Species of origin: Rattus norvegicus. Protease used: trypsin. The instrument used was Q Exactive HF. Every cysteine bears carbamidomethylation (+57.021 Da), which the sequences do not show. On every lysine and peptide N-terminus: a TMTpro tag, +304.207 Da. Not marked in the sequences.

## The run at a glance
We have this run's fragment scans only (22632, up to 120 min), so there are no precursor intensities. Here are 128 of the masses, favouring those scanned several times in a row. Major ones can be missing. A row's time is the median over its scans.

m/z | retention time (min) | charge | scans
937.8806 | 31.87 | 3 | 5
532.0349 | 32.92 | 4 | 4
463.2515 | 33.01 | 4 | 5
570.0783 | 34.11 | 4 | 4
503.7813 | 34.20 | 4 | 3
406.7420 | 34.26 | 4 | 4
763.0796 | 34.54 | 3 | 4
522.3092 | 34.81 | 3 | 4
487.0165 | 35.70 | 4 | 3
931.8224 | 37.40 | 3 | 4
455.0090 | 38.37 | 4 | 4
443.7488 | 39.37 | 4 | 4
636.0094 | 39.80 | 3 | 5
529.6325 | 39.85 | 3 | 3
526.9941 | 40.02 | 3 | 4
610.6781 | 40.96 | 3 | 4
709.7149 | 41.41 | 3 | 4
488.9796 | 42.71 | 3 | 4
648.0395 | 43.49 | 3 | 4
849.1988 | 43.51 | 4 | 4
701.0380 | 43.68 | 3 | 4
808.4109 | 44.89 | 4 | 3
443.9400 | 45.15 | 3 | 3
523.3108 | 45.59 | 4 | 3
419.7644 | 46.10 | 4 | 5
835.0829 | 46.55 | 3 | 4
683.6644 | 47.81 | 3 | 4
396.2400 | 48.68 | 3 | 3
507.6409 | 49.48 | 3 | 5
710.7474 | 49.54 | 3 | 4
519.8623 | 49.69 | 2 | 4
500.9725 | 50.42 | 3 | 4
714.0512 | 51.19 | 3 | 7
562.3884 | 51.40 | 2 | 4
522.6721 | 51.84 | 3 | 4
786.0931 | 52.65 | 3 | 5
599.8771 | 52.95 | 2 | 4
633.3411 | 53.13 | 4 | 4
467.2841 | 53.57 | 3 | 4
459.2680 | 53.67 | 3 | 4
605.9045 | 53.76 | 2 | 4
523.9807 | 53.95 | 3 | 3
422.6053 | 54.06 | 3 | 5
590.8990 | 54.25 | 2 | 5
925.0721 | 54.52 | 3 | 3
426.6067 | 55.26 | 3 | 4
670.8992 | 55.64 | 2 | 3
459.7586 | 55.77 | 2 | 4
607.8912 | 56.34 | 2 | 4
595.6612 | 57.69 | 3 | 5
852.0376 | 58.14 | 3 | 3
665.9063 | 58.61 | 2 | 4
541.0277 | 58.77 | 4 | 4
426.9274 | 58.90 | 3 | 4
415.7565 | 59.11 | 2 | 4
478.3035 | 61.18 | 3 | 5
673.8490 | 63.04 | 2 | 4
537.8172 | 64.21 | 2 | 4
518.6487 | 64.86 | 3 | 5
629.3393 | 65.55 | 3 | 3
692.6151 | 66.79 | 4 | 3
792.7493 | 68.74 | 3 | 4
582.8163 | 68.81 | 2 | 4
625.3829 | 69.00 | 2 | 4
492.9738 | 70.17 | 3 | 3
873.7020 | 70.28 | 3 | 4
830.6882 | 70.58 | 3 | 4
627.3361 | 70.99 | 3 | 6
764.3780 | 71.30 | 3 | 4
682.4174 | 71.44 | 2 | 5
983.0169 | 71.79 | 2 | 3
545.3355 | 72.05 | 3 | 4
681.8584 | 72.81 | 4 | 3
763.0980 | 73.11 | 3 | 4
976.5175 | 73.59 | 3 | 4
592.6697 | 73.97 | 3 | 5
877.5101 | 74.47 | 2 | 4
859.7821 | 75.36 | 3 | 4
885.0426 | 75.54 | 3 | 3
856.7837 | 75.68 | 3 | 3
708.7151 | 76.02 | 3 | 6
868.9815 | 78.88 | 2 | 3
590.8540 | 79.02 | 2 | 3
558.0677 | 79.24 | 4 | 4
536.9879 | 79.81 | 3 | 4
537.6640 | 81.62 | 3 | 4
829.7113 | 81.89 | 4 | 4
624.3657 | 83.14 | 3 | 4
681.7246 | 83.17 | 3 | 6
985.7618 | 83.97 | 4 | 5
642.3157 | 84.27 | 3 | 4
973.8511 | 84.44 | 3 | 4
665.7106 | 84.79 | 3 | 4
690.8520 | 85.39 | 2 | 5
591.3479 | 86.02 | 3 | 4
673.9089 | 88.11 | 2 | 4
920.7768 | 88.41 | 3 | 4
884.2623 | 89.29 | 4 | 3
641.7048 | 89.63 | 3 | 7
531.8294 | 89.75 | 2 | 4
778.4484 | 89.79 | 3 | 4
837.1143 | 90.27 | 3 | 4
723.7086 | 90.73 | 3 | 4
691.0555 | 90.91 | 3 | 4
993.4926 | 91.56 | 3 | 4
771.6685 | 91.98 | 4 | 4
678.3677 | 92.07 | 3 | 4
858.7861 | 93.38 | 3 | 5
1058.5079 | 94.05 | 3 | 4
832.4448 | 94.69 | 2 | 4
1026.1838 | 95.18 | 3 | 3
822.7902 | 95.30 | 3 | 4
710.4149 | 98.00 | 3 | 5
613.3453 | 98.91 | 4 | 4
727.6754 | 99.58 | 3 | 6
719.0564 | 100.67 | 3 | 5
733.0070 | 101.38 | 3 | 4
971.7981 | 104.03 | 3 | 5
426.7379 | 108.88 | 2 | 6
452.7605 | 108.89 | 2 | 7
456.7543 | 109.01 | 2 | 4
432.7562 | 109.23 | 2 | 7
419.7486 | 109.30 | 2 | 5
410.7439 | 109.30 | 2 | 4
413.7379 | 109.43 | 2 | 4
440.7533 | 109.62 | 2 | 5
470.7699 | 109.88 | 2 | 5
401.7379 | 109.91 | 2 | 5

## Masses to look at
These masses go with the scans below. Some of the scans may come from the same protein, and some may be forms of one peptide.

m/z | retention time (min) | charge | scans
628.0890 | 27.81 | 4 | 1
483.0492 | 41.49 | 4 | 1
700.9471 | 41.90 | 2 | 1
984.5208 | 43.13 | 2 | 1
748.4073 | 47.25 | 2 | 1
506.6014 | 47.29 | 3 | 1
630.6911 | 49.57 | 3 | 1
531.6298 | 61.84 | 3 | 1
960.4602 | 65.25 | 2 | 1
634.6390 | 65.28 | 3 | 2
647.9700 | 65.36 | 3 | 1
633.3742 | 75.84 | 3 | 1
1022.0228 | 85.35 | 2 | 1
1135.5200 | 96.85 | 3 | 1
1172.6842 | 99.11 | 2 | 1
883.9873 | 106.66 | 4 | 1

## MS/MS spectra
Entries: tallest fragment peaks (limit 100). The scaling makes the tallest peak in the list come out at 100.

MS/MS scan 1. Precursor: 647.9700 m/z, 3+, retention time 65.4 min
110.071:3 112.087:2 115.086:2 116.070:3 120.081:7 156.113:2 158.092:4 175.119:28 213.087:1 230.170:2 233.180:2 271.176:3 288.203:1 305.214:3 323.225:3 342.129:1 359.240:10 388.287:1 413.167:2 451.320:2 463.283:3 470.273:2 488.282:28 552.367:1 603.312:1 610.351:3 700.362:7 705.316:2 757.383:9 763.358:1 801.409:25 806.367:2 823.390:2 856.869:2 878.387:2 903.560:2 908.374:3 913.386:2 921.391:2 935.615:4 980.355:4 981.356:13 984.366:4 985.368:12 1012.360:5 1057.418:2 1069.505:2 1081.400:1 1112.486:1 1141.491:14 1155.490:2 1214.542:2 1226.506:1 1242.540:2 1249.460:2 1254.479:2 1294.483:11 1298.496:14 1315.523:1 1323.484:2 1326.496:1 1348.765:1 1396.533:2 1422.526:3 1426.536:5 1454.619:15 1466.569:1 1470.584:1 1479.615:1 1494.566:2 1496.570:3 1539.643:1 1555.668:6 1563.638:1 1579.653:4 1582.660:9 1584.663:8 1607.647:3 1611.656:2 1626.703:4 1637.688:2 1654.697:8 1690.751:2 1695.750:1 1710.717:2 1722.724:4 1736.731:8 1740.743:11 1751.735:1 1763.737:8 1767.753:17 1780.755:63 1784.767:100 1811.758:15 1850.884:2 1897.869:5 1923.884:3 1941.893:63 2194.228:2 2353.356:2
Likeliest peptide: GTFCSFDTPDEAIR with a sodium ion in place of a proton (+21.982 Da) (unlocalised)
Confidence in the match: 0.90
From: 4-aminobutyrate aminotransferase, mitochondrial (Abat, P50554)
Fragment ions: imm R-NH3 112.087 | imm F 120.081 | y1-NH3 158.092 | y1 175.119 | y2-NH3 271.176 | y2 288.203 | cleaved tag 305.214 | internal PDE 342.129 | y3 359.240 | internal PDEA 413.167 | b2 463.283 | y4-H2O 470.273 | y4 488.282 | y5 603.312 | b3 610.351 | y6 700.362 | y7 801.409 | y8-NH3 921.391 | b7 1141.491 | y10-NH3 1155.490 | a8 1214.542 | b8 1242.540 | y11-NH3 1315.523 | b10 1454.619 | y12 1479.615 | y13-NH3 1563.638 | a12 1626.703 | b12 1654.697 | parent 1941.893

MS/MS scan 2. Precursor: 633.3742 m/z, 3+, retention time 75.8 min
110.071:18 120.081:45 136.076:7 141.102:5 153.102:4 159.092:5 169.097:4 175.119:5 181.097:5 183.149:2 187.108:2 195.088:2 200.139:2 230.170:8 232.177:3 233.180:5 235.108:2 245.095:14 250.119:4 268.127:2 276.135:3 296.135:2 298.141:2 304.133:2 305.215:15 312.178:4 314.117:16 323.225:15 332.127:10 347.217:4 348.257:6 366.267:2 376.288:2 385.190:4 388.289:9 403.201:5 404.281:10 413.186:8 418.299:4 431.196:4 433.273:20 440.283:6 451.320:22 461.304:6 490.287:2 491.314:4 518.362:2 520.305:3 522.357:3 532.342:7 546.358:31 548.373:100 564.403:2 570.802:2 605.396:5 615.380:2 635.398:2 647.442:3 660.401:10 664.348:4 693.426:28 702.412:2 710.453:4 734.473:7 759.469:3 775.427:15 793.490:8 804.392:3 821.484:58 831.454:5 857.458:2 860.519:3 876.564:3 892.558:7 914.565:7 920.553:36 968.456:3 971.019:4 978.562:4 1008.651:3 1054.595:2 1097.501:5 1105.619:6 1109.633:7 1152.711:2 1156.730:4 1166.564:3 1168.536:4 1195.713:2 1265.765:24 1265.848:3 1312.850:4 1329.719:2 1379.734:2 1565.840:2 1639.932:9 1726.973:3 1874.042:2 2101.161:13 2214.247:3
Likeliest peptide: QLFQVPM(ox)SVPK
Confidence in the match: 0.99
From: Glutathione S-transferase kappa 1 (Gstk1, P24473)
Fragment ions: imm F 120.081 | internal SV-H2O 169.097 | internal SV 187.108 | internal PM(ox) 245.095 | internal FQ 276.135 | cleaved tag 305.215 | internal PM(ox)S-H2O 314.117 | internal PM(ox)S 332.127 | internal VPM(ox)S 431.196 | b1 433.273 | y1 451.320 | a2 518.362 | b2 546.358 | y2 548.373 | y3 647.442 | b3 693.426 | y4 734.473 | a4 793.490 | b4 821.484 | a5 892.558 | y6-CH4SO 914.565 | b5 920.553 | y6 978.562

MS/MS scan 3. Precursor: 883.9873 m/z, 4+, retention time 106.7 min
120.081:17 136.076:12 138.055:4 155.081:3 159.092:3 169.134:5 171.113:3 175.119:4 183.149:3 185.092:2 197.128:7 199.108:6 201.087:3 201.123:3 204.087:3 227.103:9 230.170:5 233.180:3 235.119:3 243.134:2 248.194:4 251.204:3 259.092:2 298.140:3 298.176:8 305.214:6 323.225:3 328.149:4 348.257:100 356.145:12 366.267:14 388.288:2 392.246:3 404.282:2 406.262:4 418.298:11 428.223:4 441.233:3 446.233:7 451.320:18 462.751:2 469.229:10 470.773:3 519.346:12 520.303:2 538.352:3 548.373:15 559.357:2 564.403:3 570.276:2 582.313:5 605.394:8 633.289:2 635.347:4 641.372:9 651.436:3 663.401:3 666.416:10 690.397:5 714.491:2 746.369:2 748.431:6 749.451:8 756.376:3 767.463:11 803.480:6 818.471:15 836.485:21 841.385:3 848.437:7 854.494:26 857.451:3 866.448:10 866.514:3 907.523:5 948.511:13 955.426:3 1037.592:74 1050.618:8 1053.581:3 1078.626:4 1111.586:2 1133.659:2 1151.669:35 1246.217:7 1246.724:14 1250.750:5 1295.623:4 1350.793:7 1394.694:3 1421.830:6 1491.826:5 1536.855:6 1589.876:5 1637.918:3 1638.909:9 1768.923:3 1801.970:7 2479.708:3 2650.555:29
Likeliest peptide: TIFTSPVTPEELLYTDATVIPHLMALLSR
Confidence in the match: 0.99
From: Armadillo repeat-containing protein 8 (Armc8, F1M943)
Fragment ions: imm F 120.081 | imm Y 136.076 | y1 175.119 | internal PVT 298.176 | cleaved tag 305.214 | internal TPE 328.149 | internal PEE 356.145 | b1 406.262 | internal PEEL 469.229 | y8(2+) 470.773 | b2 519.346 | y5 559.357 | internal PEELL 582.313 | b3 666.416 | y6 690.397 | b4-H2O 749.451 | b4 767.463 | y7 803.480 | b5-H2O 836.485 | b5 854.494 | y9 1037.592 | b7 1050.618 | b8-H2O 1133.659 | b8 1151.669 | y12 1350.793 | y13 1421.830 | y14 1536.855 | y15 1637.918

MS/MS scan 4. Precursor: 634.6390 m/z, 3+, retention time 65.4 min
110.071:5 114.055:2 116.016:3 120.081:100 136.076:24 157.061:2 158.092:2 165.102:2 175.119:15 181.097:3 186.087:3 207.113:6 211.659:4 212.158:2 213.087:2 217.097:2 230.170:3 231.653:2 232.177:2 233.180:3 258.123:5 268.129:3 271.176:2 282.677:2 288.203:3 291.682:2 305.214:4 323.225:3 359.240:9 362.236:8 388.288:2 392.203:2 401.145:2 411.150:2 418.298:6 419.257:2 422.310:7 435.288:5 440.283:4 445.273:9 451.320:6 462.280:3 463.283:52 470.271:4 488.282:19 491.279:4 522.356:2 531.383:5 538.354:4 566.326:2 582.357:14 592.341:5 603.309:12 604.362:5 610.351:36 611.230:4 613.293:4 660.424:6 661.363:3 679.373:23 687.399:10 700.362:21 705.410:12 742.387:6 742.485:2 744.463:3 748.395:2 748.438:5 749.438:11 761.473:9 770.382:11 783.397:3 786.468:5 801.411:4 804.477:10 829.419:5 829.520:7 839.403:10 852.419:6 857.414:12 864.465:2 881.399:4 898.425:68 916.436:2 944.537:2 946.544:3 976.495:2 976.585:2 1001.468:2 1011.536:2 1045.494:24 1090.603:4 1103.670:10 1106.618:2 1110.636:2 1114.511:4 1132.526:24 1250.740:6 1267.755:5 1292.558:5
Likeliest peptide: unassigned

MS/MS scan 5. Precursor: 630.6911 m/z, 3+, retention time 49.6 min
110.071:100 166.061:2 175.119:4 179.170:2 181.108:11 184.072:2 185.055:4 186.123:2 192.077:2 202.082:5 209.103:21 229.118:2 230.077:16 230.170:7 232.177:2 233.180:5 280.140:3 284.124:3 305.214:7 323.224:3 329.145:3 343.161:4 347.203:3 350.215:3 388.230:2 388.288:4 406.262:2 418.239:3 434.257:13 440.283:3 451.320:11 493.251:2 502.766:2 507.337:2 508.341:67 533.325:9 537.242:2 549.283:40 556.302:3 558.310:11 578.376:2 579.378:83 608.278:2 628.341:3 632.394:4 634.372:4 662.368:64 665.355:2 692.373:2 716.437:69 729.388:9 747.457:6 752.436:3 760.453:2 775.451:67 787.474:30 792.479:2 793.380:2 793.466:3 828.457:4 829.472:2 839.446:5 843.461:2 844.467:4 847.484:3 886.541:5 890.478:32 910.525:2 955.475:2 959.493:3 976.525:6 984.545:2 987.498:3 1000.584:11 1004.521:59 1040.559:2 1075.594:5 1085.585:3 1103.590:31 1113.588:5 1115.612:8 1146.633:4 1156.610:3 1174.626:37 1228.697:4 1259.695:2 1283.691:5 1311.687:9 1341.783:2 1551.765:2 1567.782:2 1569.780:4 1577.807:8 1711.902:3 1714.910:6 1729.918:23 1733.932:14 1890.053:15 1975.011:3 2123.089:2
Likeliest peptide: EDLLN(deam)NVAHAGK
Confidence in the match: 0.98
From: 4-aminobutyrate aminotransferase, mitochondrial (Abat, P50554)
Fragment ions: imm H 110.071 | internal AH-CO 181.108 | internal N(deam)N-CO 202.082 | internal AH 209.103 | internal DL 229.118 | internal N(deam)N 230.077 | internal AHA 280.140 | cleaved tag 305.214 | internal N(deam)NV 329.145 | internal LN(deam)N 343.161 | a1 406.262 | b1 434.257 | y1 451.320 | y2 508.341 | b2 549.283 | y8(2+) 558.310 | y3 579.378 | a3 634.372 | b3 662.368 | y4 716.437 | a4 747.457 | b4 775.451 | y5 787.474 | y6 886.541 | b5 890.478 | a6 976.525 | b6-NH3 987.498 | y7 1000.584 | b6 1004.521 | a7 1075.594 | b7-H2O 1085.585 | b7 1103.590 | y8 1115.612 | a8 1146.633 | b8-H2O 1156.610 | b8 1174.626 | y9 1228.697 | a9 1283.691 | b9 1311.687 | y10 1341.783 | parent 1890.053

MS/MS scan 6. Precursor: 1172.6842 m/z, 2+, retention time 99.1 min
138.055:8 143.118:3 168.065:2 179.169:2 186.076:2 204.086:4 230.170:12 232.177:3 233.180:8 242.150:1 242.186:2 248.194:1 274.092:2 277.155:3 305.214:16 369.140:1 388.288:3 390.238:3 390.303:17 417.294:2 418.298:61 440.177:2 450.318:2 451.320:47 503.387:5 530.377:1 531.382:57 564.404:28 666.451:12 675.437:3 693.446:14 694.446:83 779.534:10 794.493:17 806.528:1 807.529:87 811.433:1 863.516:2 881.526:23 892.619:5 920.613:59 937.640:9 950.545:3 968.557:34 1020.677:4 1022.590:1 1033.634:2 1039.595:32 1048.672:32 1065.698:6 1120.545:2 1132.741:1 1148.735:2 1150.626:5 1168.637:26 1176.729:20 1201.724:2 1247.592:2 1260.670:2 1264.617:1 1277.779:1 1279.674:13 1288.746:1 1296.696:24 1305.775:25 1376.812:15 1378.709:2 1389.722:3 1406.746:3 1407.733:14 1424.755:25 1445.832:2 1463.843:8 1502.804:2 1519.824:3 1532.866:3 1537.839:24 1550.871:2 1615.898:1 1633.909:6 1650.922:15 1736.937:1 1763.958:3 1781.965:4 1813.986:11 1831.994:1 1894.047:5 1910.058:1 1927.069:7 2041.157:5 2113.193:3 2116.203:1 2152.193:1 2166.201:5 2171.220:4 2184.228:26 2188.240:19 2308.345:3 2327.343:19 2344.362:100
Likeliest peptide: LLYLLQQEASSTELK
Confidence in the match: 0.99
From: Armadillo repeat-containing protein 8 (Armc8, F1M943)
Fragment ions: internal LQ 242.150 | internal LY 277.155 | cleaved tag 305.214 | internal LYL 390.238 | a1 390.303 | b1 418.298 | y1 451.320 | a2 503.387 | b2 531.382 | y2 564.404 | a3 666.451 | y3-H2O 675.437 | y3 693.446 | b3 694.446 | a4 779.534 | y4 794.493 | b4 807.529 | y5-H2O 863.516 | y5 881.526 | a5 892.619 | b5 920.613 | y6-H2O 950.545 | y6 968.557 | a6 1020.677 | y7 1039.595 | b6 1048.672 | a7 1148.735 | y8-H2O 1150.626 | y8 1168.637 | b7 1176.729 | a8 1277.779 | y9-NH3 1279.674 | b8-NH3 1288.746 | y9 1296.696 | b8 1305.775 | b9 1376.812 | y10-H2O 1406.746 | y10-NH3 1407.733 | y10 1424.755 | b10-H2O 1445.832 | b10 1463.843 | y11-H2O 1519.824 | b11-H2O 1532.866 | y11 1537.839 | b11 1550.871 | b12-H2O 1633.909 | y12 1650.922 | y13 1813.986 | b14 1894.047 | y14-NH3 1910.058 | y14 1927.069 | parent 2344.362

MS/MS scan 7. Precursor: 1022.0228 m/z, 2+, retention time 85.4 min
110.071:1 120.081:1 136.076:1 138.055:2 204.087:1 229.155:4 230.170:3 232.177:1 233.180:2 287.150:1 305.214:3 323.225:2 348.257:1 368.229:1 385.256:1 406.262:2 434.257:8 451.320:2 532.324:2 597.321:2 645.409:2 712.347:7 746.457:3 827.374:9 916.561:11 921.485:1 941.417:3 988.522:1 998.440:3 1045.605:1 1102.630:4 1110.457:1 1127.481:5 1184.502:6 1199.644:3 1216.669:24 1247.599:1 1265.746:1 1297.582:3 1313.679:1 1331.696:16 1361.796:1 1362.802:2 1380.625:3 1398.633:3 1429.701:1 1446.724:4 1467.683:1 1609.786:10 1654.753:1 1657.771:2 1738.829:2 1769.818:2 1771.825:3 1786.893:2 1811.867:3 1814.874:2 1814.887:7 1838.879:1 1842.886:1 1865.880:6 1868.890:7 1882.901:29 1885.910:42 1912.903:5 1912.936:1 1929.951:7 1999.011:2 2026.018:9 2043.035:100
Likeliest peptide: EYDDNGEGITIFRPL
Confidence in the match: 0.99
From: Protein disulfide-isomerase A3 (Pdia3, P11598)
Fragment ions: imm F 120.081 | imm Y 136.076 | y2 229.155 | cleaved tag 305.214 | y3-NH3 368.229 | y3 385.256 | a1 406.262 | b1 434.257 | y4 532.324 | b2 597.321 | y5 645.409 | b3 712.347 | y6 746.457 | b4 827.374 | y8 916.561 | b5 941.417 | b6 998.440 | y9 1045.605 | y10 1102.630 | b7-NH3 1110.457 | b7 1127.481 | b8 1184.502 | y11-NH3 1199.644 | y11 1216.669 | b9 1297.582 | y12-H2O 1313.679 | y12 1331.696 | b10-H2O 1380.625 | b10 1398.633 | y13-NH3 1429.701 | y13 1446.724 | y14 1609.786 | a13 1786.893 | b13 1814.887 | parent 2043.035

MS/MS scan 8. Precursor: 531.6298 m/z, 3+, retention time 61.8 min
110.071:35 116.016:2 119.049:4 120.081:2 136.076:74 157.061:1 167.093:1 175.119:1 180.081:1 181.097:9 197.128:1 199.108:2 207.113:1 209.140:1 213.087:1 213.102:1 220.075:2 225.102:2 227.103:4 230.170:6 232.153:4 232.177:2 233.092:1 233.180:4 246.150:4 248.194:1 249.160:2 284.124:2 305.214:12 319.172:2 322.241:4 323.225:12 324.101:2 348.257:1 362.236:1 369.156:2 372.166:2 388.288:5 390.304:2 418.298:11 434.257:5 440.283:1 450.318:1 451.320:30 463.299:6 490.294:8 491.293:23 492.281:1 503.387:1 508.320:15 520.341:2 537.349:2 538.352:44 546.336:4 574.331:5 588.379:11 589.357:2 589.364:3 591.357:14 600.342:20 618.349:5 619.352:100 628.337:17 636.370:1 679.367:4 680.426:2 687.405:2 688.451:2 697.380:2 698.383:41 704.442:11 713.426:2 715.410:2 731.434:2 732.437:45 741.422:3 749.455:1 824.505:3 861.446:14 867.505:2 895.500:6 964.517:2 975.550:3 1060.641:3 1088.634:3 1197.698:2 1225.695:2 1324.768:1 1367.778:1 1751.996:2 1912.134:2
Likeliest peptide: WQIYCSK
Confidence in the match: 0.99
From: Disheveled-associated activator of morphogenesis 1 (Daam1, A0A8I6GM04)
Fragment ions: imm Y 136.076 | cleaved tag 305.214 | internal YC 324.101 | y1 451.320 | a1 463.299 | b1 491.293 | y2-H2O 520.341 | y2 538.352 | a2 591.357 | b2 619.352 | y3 698.383 | a3 704.442 | b3-NH3 715.410 | b3 732.437 | y4 861.446 | a4 867.505 | b4 895.500

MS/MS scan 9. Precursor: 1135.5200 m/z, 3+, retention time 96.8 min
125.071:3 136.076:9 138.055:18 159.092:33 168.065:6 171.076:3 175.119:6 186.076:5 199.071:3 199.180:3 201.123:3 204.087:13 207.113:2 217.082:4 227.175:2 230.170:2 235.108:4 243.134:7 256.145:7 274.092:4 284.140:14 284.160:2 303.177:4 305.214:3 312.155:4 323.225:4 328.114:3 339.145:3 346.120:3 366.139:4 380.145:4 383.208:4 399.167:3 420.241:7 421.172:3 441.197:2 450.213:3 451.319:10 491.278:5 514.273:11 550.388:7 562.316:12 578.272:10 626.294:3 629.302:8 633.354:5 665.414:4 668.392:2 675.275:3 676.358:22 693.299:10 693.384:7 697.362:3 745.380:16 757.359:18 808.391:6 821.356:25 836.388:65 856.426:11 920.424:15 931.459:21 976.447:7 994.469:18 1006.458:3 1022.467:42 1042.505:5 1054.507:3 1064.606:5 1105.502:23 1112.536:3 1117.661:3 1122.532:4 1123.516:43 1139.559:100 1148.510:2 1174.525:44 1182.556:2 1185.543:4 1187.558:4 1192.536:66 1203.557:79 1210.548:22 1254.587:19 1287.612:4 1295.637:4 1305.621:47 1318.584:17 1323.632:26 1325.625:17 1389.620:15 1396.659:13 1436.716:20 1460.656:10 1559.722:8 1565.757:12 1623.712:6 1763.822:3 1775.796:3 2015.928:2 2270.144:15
Likeliest peptide: DAANCWTSLLESEYAADPWVQDQM(ox)QR
Confidence in the match: 0.99
From: NudC domain-containing protein 2 (Nudcd2, Q5M823)
Fragment ions: imm Y 136.076 | imm W 159.092 | y1 175.119 | internal ES-H2O 199.071 | internal LL-CO 199.180 | internal SL 201.123 | internal YA-CO 207.113 | internal ES 217.082 | internal LL 227.175 | internal YA 235.108 | internal LE 243.134 | internal PW-CO 256.145 | internal PW 284.140 | y2 303.177 | cleaved tag 305.214 | internal ANC 346.120 | internal SEY 380.145 | internal PWV 383.208 | internal DPW 399.167 | b1 420.241 | internal YAAD 421.172 | y3 450.213 | b2 491.278 | y4-CH4SO 514.273 | b3 562.316 | y4 578.272 | internal PWVQD 626.294 | y5-CH4SO 629.302 | b4 676.358 | y5 693.299 | y6-CH4SO 757.359 | a5 808.391 | y6 821.356 | b5 836.388 | y7-CH4SO 856.426 | y7 920.424 | a6 994.469 | b6 1022.467 | y8-CH4SO 1042.505 | b7-H2O 1105.502 | b7 1123.516 | y9-CH4SO 1139.559 | a8 1182.556 | y9-H2O 1185.543 | b8-H2O 1192.536 | y9 1203.557 | b8 1210.548 | y10-CH4SO 1254.587 | a9 1295.637 | b9-H2O 1305.621 | y10 1318.584 | b9 1323.632 | y11-CH4SO 1325.625 | y11 1389.620 | y12-CH4SO 1396.659 | b10 1436.716 | y12 1460.656 | y13-CH4SO 1559.722 | b11 1565.757 | y13 1623.712 | b13-H2O 1763.822 | y15-CH4SO 1775.796 | b15 2015.928

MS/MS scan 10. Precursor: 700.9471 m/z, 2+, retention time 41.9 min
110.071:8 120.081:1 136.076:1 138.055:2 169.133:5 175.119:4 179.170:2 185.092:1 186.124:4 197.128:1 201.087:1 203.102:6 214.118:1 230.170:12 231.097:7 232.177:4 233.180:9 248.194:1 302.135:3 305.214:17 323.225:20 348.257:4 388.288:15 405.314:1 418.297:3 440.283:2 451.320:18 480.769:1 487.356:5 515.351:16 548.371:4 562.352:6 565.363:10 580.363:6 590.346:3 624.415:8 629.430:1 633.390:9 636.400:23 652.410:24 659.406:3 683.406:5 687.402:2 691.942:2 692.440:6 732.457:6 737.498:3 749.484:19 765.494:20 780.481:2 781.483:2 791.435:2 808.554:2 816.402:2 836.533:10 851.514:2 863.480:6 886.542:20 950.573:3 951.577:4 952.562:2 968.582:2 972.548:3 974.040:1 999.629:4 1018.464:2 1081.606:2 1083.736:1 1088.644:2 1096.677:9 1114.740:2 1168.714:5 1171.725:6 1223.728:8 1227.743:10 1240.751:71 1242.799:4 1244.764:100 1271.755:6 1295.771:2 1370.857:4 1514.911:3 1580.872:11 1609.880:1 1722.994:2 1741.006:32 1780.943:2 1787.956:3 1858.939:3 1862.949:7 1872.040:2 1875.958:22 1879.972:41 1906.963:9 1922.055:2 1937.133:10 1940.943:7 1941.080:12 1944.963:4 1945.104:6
Likeliest peptide: PLHLANK
Confidence in the match: 0.99
From: Protein disulfide-isomerase A3 (Pdia3, P11598)
Fragment ions: imm H 110.071 | cleaved tag 305.214 | y1 451.320 | a2 487.356 | b2 515.351 | y2 565.363 | a3 624.415 | y3 636.400 | b3 652.410 | parent-H2O(2+) 691.942 | parent-NH3(2+) 692.440 | y4-NH3 732.457 | a4 737.498 | y4 749.484 | b4 765.494 | b5 836.533 | y5 886.542 | b6 950.573 | y6 999.629

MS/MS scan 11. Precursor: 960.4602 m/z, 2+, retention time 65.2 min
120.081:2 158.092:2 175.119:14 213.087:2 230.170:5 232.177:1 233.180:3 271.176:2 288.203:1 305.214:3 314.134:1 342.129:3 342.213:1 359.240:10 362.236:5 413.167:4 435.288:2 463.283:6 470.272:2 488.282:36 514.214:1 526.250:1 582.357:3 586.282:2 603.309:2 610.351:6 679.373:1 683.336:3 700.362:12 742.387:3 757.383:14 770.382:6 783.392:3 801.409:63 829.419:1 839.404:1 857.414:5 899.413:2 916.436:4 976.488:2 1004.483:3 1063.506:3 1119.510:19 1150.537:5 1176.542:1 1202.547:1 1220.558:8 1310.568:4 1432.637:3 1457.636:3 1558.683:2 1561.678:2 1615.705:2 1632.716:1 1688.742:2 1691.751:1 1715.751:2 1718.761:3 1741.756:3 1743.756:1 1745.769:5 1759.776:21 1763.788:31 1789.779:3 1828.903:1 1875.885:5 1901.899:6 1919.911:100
Compared with scan 1, the neutral mass is about 21.98 Da lighter. The peaks in common include scan 1's b3, y1, y2, y3, y4, y5, y6 and y7. Shifted by that mass: scan 1's b7 to 1119.510, b8 to 1220.558, b10 to 1432.637, b12 to 1632.716, y12 to 1457.636.
Likeliest peptide: GTFCSFDTPDEAIR
Confidence in the match: 0.99
From: 4-aminobutyrate aminotransferase, mitochondrial (Abat, P50554)
Fragment ions: imm F 120.081 | y1-NH3 158.092 | y1 175.119 | internal PD 213.087 | y2-NH3 271.176 | y2 288.203 | cleaved tag 305.214 | internal DTP 314.134 | internal PDE 342.129 | y3-NH3 342.213 | y3 359.240 | b1 362.236 | internal PDEA 413.167 | a2 435.288 | b2 463.283 | y4-H2O 470.272 | y4 488.282 | internal PDEAI 526.250 | a3 582.357 | y5-NH3 586.282 | y5 603.309 | b3 610.351 | y6-NH3 683.336 | y6 700.362 | a4 742.387 | b4 770.382 | y7-H2O 783.392 | y7 801.409 | a5 829.419 | b5-H2O 839.404 | b5 857.414 | y8-NH3 899.413 | y8 916.436 | a6 976.488 | b6 1004.483 | y9 1063.506 | b7 1119.510 | y10 1150.537 | b8-H2O 1202.547 | b8 1220.558 | y11 1310.568 | b10 1432.637 | y12 1457.636 | y13 1558.683 | b11 1561.678 | b12 1632.716 | parent 1919.911

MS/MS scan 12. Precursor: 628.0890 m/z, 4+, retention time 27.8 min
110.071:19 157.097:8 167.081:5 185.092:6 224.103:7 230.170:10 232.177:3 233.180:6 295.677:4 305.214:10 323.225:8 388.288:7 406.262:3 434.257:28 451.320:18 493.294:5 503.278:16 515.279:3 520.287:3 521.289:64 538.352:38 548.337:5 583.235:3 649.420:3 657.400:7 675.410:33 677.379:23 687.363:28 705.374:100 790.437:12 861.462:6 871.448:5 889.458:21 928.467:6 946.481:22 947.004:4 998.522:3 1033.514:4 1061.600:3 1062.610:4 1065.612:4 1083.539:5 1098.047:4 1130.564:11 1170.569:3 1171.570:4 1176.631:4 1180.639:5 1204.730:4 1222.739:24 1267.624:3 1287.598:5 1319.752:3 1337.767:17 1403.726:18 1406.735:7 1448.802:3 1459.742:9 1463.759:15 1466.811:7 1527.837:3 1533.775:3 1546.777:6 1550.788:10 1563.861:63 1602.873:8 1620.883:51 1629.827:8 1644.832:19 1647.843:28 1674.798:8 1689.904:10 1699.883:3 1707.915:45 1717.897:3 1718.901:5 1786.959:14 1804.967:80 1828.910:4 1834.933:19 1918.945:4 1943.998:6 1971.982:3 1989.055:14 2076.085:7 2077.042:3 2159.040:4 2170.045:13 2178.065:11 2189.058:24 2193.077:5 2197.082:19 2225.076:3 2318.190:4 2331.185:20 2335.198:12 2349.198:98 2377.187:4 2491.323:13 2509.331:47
Likeliest peptide: ESPSPSGPEDKN(deam)HSK
Confidence in the match: 0.99
From: MAP7 domain-containing protein 1 (Map7d1, A0A8I5ZM56)
Fragment ions: imm H 110.071 | internal SP-CO 157.097 | internal SP-H2O 167.081 | internal SP 185.092 | cleaved tag 305.214 | a1 406.262 | b1 434.257 | y1 451.320 | a2 493.294 | b2-H2O 503.278 | b2 521.289 | y2 538.352 | internal DK 548.337 | internal PSGPED 583.235 | y3-H2O 657.400 | y3 675.410 | a4 677.379 | b4-H2O 687.363 | b4 705.374 | y4 790.437 | a6 861.462 | b6-H2O 871.448 | b6 889.458 | b7-H2O 928.467 | b7 946.481 | y5-H2O 1204.730 | y5 1222.739 | b10 1287.598 | y6-H2O 1319.752 | y6 1337.767 | y7-H2O 1448.802 | y7 1466.811 | y8 1563.861 | y9-H2O 1602.873 | y9 1620.883 | y10-H2O 1689.904 | y10 1707.915 | y11-H2O 1786.959 | y11 1804.967 | b12 1834.933 | a13 1943.998 | b13 1971.982 | y13 1989.055 | y14 2076.085 | parent 2509.331

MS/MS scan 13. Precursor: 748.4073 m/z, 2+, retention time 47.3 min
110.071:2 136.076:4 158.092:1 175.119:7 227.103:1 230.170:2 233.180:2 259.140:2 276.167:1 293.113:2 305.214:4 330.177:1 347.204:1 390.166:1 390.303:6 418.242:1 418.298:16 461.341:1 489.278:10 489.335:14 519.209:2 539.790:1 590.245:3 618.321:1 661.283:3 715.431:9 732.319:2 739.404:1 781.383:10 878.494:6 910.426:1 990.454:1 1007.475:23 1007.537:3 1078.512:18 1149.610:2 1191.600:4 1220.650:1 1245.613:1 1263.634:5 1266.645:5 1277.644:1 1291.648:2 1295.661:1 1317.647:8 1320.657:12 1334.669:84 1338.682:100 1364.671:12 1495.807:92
Likeliest peptide: LAPEYEAAATR
Confidence in the match: 0.99
From: Protein disulfide-isomerase A3 (Pdia3, P11598)
Fragment ions: imm Y 136.076 | y1-NH3 158.092 | y1 175.119 | y2-NH3 259.140 | y2 276.167 | cleaved tag 305.214 | y3-NH3 330.177 | y3 347.204 | internal PEY 390.166 | a1 390.303 | y4 418.242 | b1 418.298 | a2 461.341 | y5 489.278 | b2 489.335 | internal PEYE 519.209 | internal PEYEA 590.245 | y6 618.321 | internal PEYEAA 661.283 | b4 715.431 | parent-H2O(2+) 739.404 | y7 781.383 | b5 878.494 | y8 910.426 | y9-NH3 990.454 | y9 1007.475 | b6 1007.537 | y10 1078.512 | b8 1149.610 | b9 1220.650 | parent 1495.807

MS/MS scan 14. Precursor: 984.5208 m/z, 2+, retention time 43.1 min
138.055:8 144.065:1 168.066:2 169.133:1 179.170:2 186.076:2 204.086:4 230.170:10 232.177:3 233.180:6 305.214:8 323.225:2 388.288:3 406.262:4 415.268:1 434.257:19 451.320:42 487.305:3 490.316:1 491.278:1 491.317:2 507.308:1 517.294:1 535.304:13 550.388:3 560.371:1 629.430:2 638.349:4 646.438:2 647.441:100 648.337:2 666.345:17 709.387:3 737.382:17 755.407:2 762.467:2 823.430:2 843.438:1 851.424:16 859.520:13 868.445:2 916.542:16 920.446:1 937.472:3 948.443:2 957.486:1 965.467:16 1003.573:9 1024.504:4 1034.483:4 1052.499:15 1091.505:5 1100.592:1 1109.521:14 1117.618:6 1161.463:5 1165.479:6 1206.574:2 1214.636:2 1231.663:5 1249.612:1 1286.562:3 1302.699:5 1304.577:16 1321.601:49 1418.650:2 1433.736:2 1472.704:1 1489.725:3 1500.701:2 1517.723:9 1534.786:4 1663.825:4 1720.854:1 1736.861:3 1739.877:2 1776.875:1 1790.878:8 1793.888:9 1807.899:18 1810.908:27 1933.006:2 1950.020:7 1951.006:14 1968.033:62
Likeliest peptide: ETMANNSGPDPVK
Confidence in the match: 0.99
From: MAP7 domain-containing protein 1 (Map7d1, A0A8I5ZM56)
Fragment ions: cleaved tag 305.214 | a1 406.262 | b1 434.257 | y1 451.320 | a2 507.308 | b2-H2O 517.294 | b2 535.304 | y2 550.388 | y3-H2O 629.430 | a3 638.349 | y3 647.441 | b3-H2O 648.337 | b3 666.345 | a4 709.387 | b4 737.382 | y4 762.467 | a5 823.430 | b5 851.424 | y5 859.520 | y6 916.542 | a6 937.472 | b6-NH3 948.443 | b6 965.467 | y7 1003.573 | a7 1024.504 | b7-H2O 1034.483 | b7 1052.499 | b8-H2O 1091.505 | y8-NH3 1100.592 | b8 1109.521 | y8 1117.618 | b9 1206.574 | y9-NH3 1214.636 | y9 1231.663 | y10 1302.699 | b10-NH3 1304.577 | b10 1321.601 | b11 1418.650 | y11 1433.736 | a12 1489.725 | b12-NH3 1500.701 | b12 1517.723 | y12 1534.786 | parent 1968.033

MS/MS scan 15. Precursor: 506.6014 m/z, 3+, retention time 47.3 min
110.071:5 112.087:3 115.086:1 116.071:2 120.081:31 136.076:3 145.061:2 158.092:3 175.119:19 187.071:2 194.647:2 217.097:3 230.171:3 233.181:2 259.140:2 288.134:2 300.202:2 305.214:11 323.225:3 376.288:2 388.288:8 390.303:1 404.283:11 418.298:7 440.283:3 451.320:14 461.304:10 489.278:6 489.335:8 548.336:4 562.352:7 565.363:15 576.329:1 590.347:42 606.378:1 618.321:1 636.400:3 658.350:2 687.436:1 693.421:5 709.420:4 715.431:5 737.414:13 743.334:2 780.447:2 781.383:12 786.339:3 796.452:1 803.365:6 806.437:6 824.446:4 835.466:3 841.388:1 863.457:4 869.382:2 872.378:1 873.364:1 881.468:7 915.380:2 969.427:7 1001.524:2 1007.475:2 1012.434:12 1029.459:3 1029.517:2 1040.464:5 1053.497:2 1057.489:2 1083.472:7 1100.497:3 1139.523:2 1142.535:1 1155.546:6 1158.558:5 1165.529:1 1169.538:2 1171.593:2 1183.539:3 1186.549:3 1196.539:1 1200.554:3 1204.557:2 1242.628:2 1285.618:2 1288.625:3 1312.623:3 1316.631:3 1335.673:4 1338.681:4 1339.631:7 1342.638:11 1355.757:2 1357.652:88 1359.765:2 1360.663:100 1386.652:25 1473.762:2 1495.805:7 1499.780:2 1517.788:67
Likeliest peptide: LAPEYEAAATR + a sodium ion in place of a proton (+21.982 Da) (site open)
Confidence in the match: 0.40
Other possibilities: other 0.60
From: Protein disulfide-isomerase A3 (Pdia3, P11598), if the peptide is right
Fragment ions: imm R-NH3 112.087 | imm Y 136.076 | y1-NH3 158.092 | y1 175.119 | y2-NH3 259.140 | cleaved tag 305.214 | a1 390.303 | b1 418.298 | y5 489.278 | b2 489.335 | y6 618.321 | a4 709.420 | b4 737.414 | y7 781.383 | y8-NH3 915.380 | a6 1001.524 | y9-NH3 1012.434 | y9 1029.459 | b6 1029.517 | y10-NH3 1083.472 | y10 1100.497 | b8 1171.593 | b9 1242.628 | parent 1517.788

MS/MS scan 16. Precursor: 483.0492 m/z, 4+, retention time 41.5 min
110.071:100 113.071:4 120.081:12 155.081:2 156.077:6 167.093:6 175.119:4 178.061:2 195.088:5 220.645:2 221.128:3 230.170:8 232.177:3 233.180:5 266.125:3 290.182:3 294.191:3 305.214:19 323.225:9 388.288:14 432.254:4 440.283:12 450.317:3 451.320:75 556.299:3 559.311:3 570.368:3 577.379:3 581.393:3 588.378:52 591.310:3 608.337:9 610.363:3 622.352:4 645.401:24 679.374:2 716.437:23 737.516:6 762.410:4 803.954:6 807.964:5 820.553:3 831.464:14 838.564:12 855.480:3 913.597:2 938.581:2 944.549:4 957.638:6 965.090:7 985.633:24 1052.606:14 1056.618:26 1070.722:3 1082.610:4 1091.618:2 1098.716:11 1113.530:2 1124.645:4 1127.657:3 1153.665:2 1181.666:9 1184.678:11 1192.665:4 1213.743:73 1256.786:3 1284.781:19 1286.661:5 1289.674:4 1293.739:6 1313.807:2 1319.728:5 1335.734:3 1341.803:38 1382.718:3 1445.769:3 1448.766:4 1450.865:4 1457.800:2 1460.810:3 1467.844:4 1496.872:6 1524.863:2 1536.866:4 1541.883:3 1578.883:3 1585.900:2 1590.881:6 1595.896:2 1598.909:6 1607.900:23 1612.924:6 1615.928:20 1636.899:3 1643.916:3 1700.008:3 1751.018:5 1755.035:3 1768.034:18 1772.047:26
Likeliest peptide: KTFLDAGHK
Confidence in the match: 0.99
From: Protein disulfide-isomerase A3 (Pdia3, P11598)
Fragment ions: imm H 110.071 | imm F 120.081 | internal GH-CO 167.093 | internal GH 195.088 | internal AGH 266.125 | cleaved tag 305.214 | y1 451.320 | y2-H2O 570.368 | y2 588.378 | y3 645.401 | y4 716.437 | b1 737.516 | b2-H2O 820.553 | y5 831.464 | b2 838.564 | y6 944.549 | a3 957.638 | parent(2+) 965.090 | b3 985.633 | a4 1070.722 | y7 1091.618 | b4 1098.716 | y8 1192.665 | b5 1213.743 | a6 1256.786 | b6 1284.781 | a7 1313.807 | b7 1341.803

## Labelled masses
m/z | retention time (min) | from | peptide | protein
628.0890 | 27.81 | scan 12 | ESPSPSGPEDKN(deam)HSK | Map7d1
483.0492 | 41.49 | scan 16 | KTFLDAGHK | Pdia3
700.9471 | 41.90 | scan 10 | PLHLANK | Pdia3
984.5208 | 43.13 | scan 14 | ETMANNSGPDPVK | Map7d1
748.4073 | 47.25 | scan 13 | LAPEYEAAATR | Pdia3
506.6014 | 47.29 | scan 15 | LAPEYEAAATR, carrying a sodium ion in place of a proton (+21.982 Da) at an undetermined site (only a guess) | Pdia3, if the peptide is right
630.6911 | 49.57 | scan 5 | EDLLN(deam)NVAHAGK | Abat
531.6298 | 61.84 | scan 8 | WQIYCSK | Daam1
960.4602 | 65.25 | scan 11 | GTFCSFDTPDEAIR | Abat
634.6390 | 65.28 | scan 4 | unassigned | -
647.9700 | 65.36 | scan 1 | GTFCSFDTPDEAIR and a sodium ion in place of a proton (+21.982 Da), position not fixed by the fragments | Abat
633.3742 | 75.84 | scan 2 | QLFQVPM(ox)SVPK | Gstk1
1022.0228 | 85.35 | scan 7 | EYDDNGEGITIFRPL | Pdia3
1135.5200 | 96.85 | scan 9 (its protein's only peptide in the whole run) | DAANCWTSLLESEYAADPWVQDQM(ox)QR | Nudcd2 (rests on one peptide)
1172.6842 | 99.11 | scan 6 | LLYLLQQEASSTELK | Armc8
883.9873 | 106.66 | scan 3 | TIFTSPVTPEELLYTDATVIPHLMALLSR | Armc8

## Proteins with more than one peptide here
- Scans 1, 5 and 11: 2 peptides of 4-aminobutyrate aminotransferase, mitochondrial (Abat, P50554). These scans cover residues 402-413 and 437-450 of its 500 residues.
- Scans 3 and 6: 2 peptides of Armadillo repeat-containing protein 8 (Armc8, F1M943). These scans cover residues 66-80 and 131-159 of its 673 residues.
- Scans 7, 10, 13 and 16: 4 peptides of Protein disulfide-isomerase A3 (Pdia3, P11598). These scans cover residues 63-73, 195-214 and 288-296 of its 505 residues. Scan 15 may belong here too.
- Scans 12 and 14: 2 peptides of MAP7 domain-containing protein 1 (Map7d1, A0A8I5ZM56). These scans cover residues 516-530 and 743-755 of its 849 residues.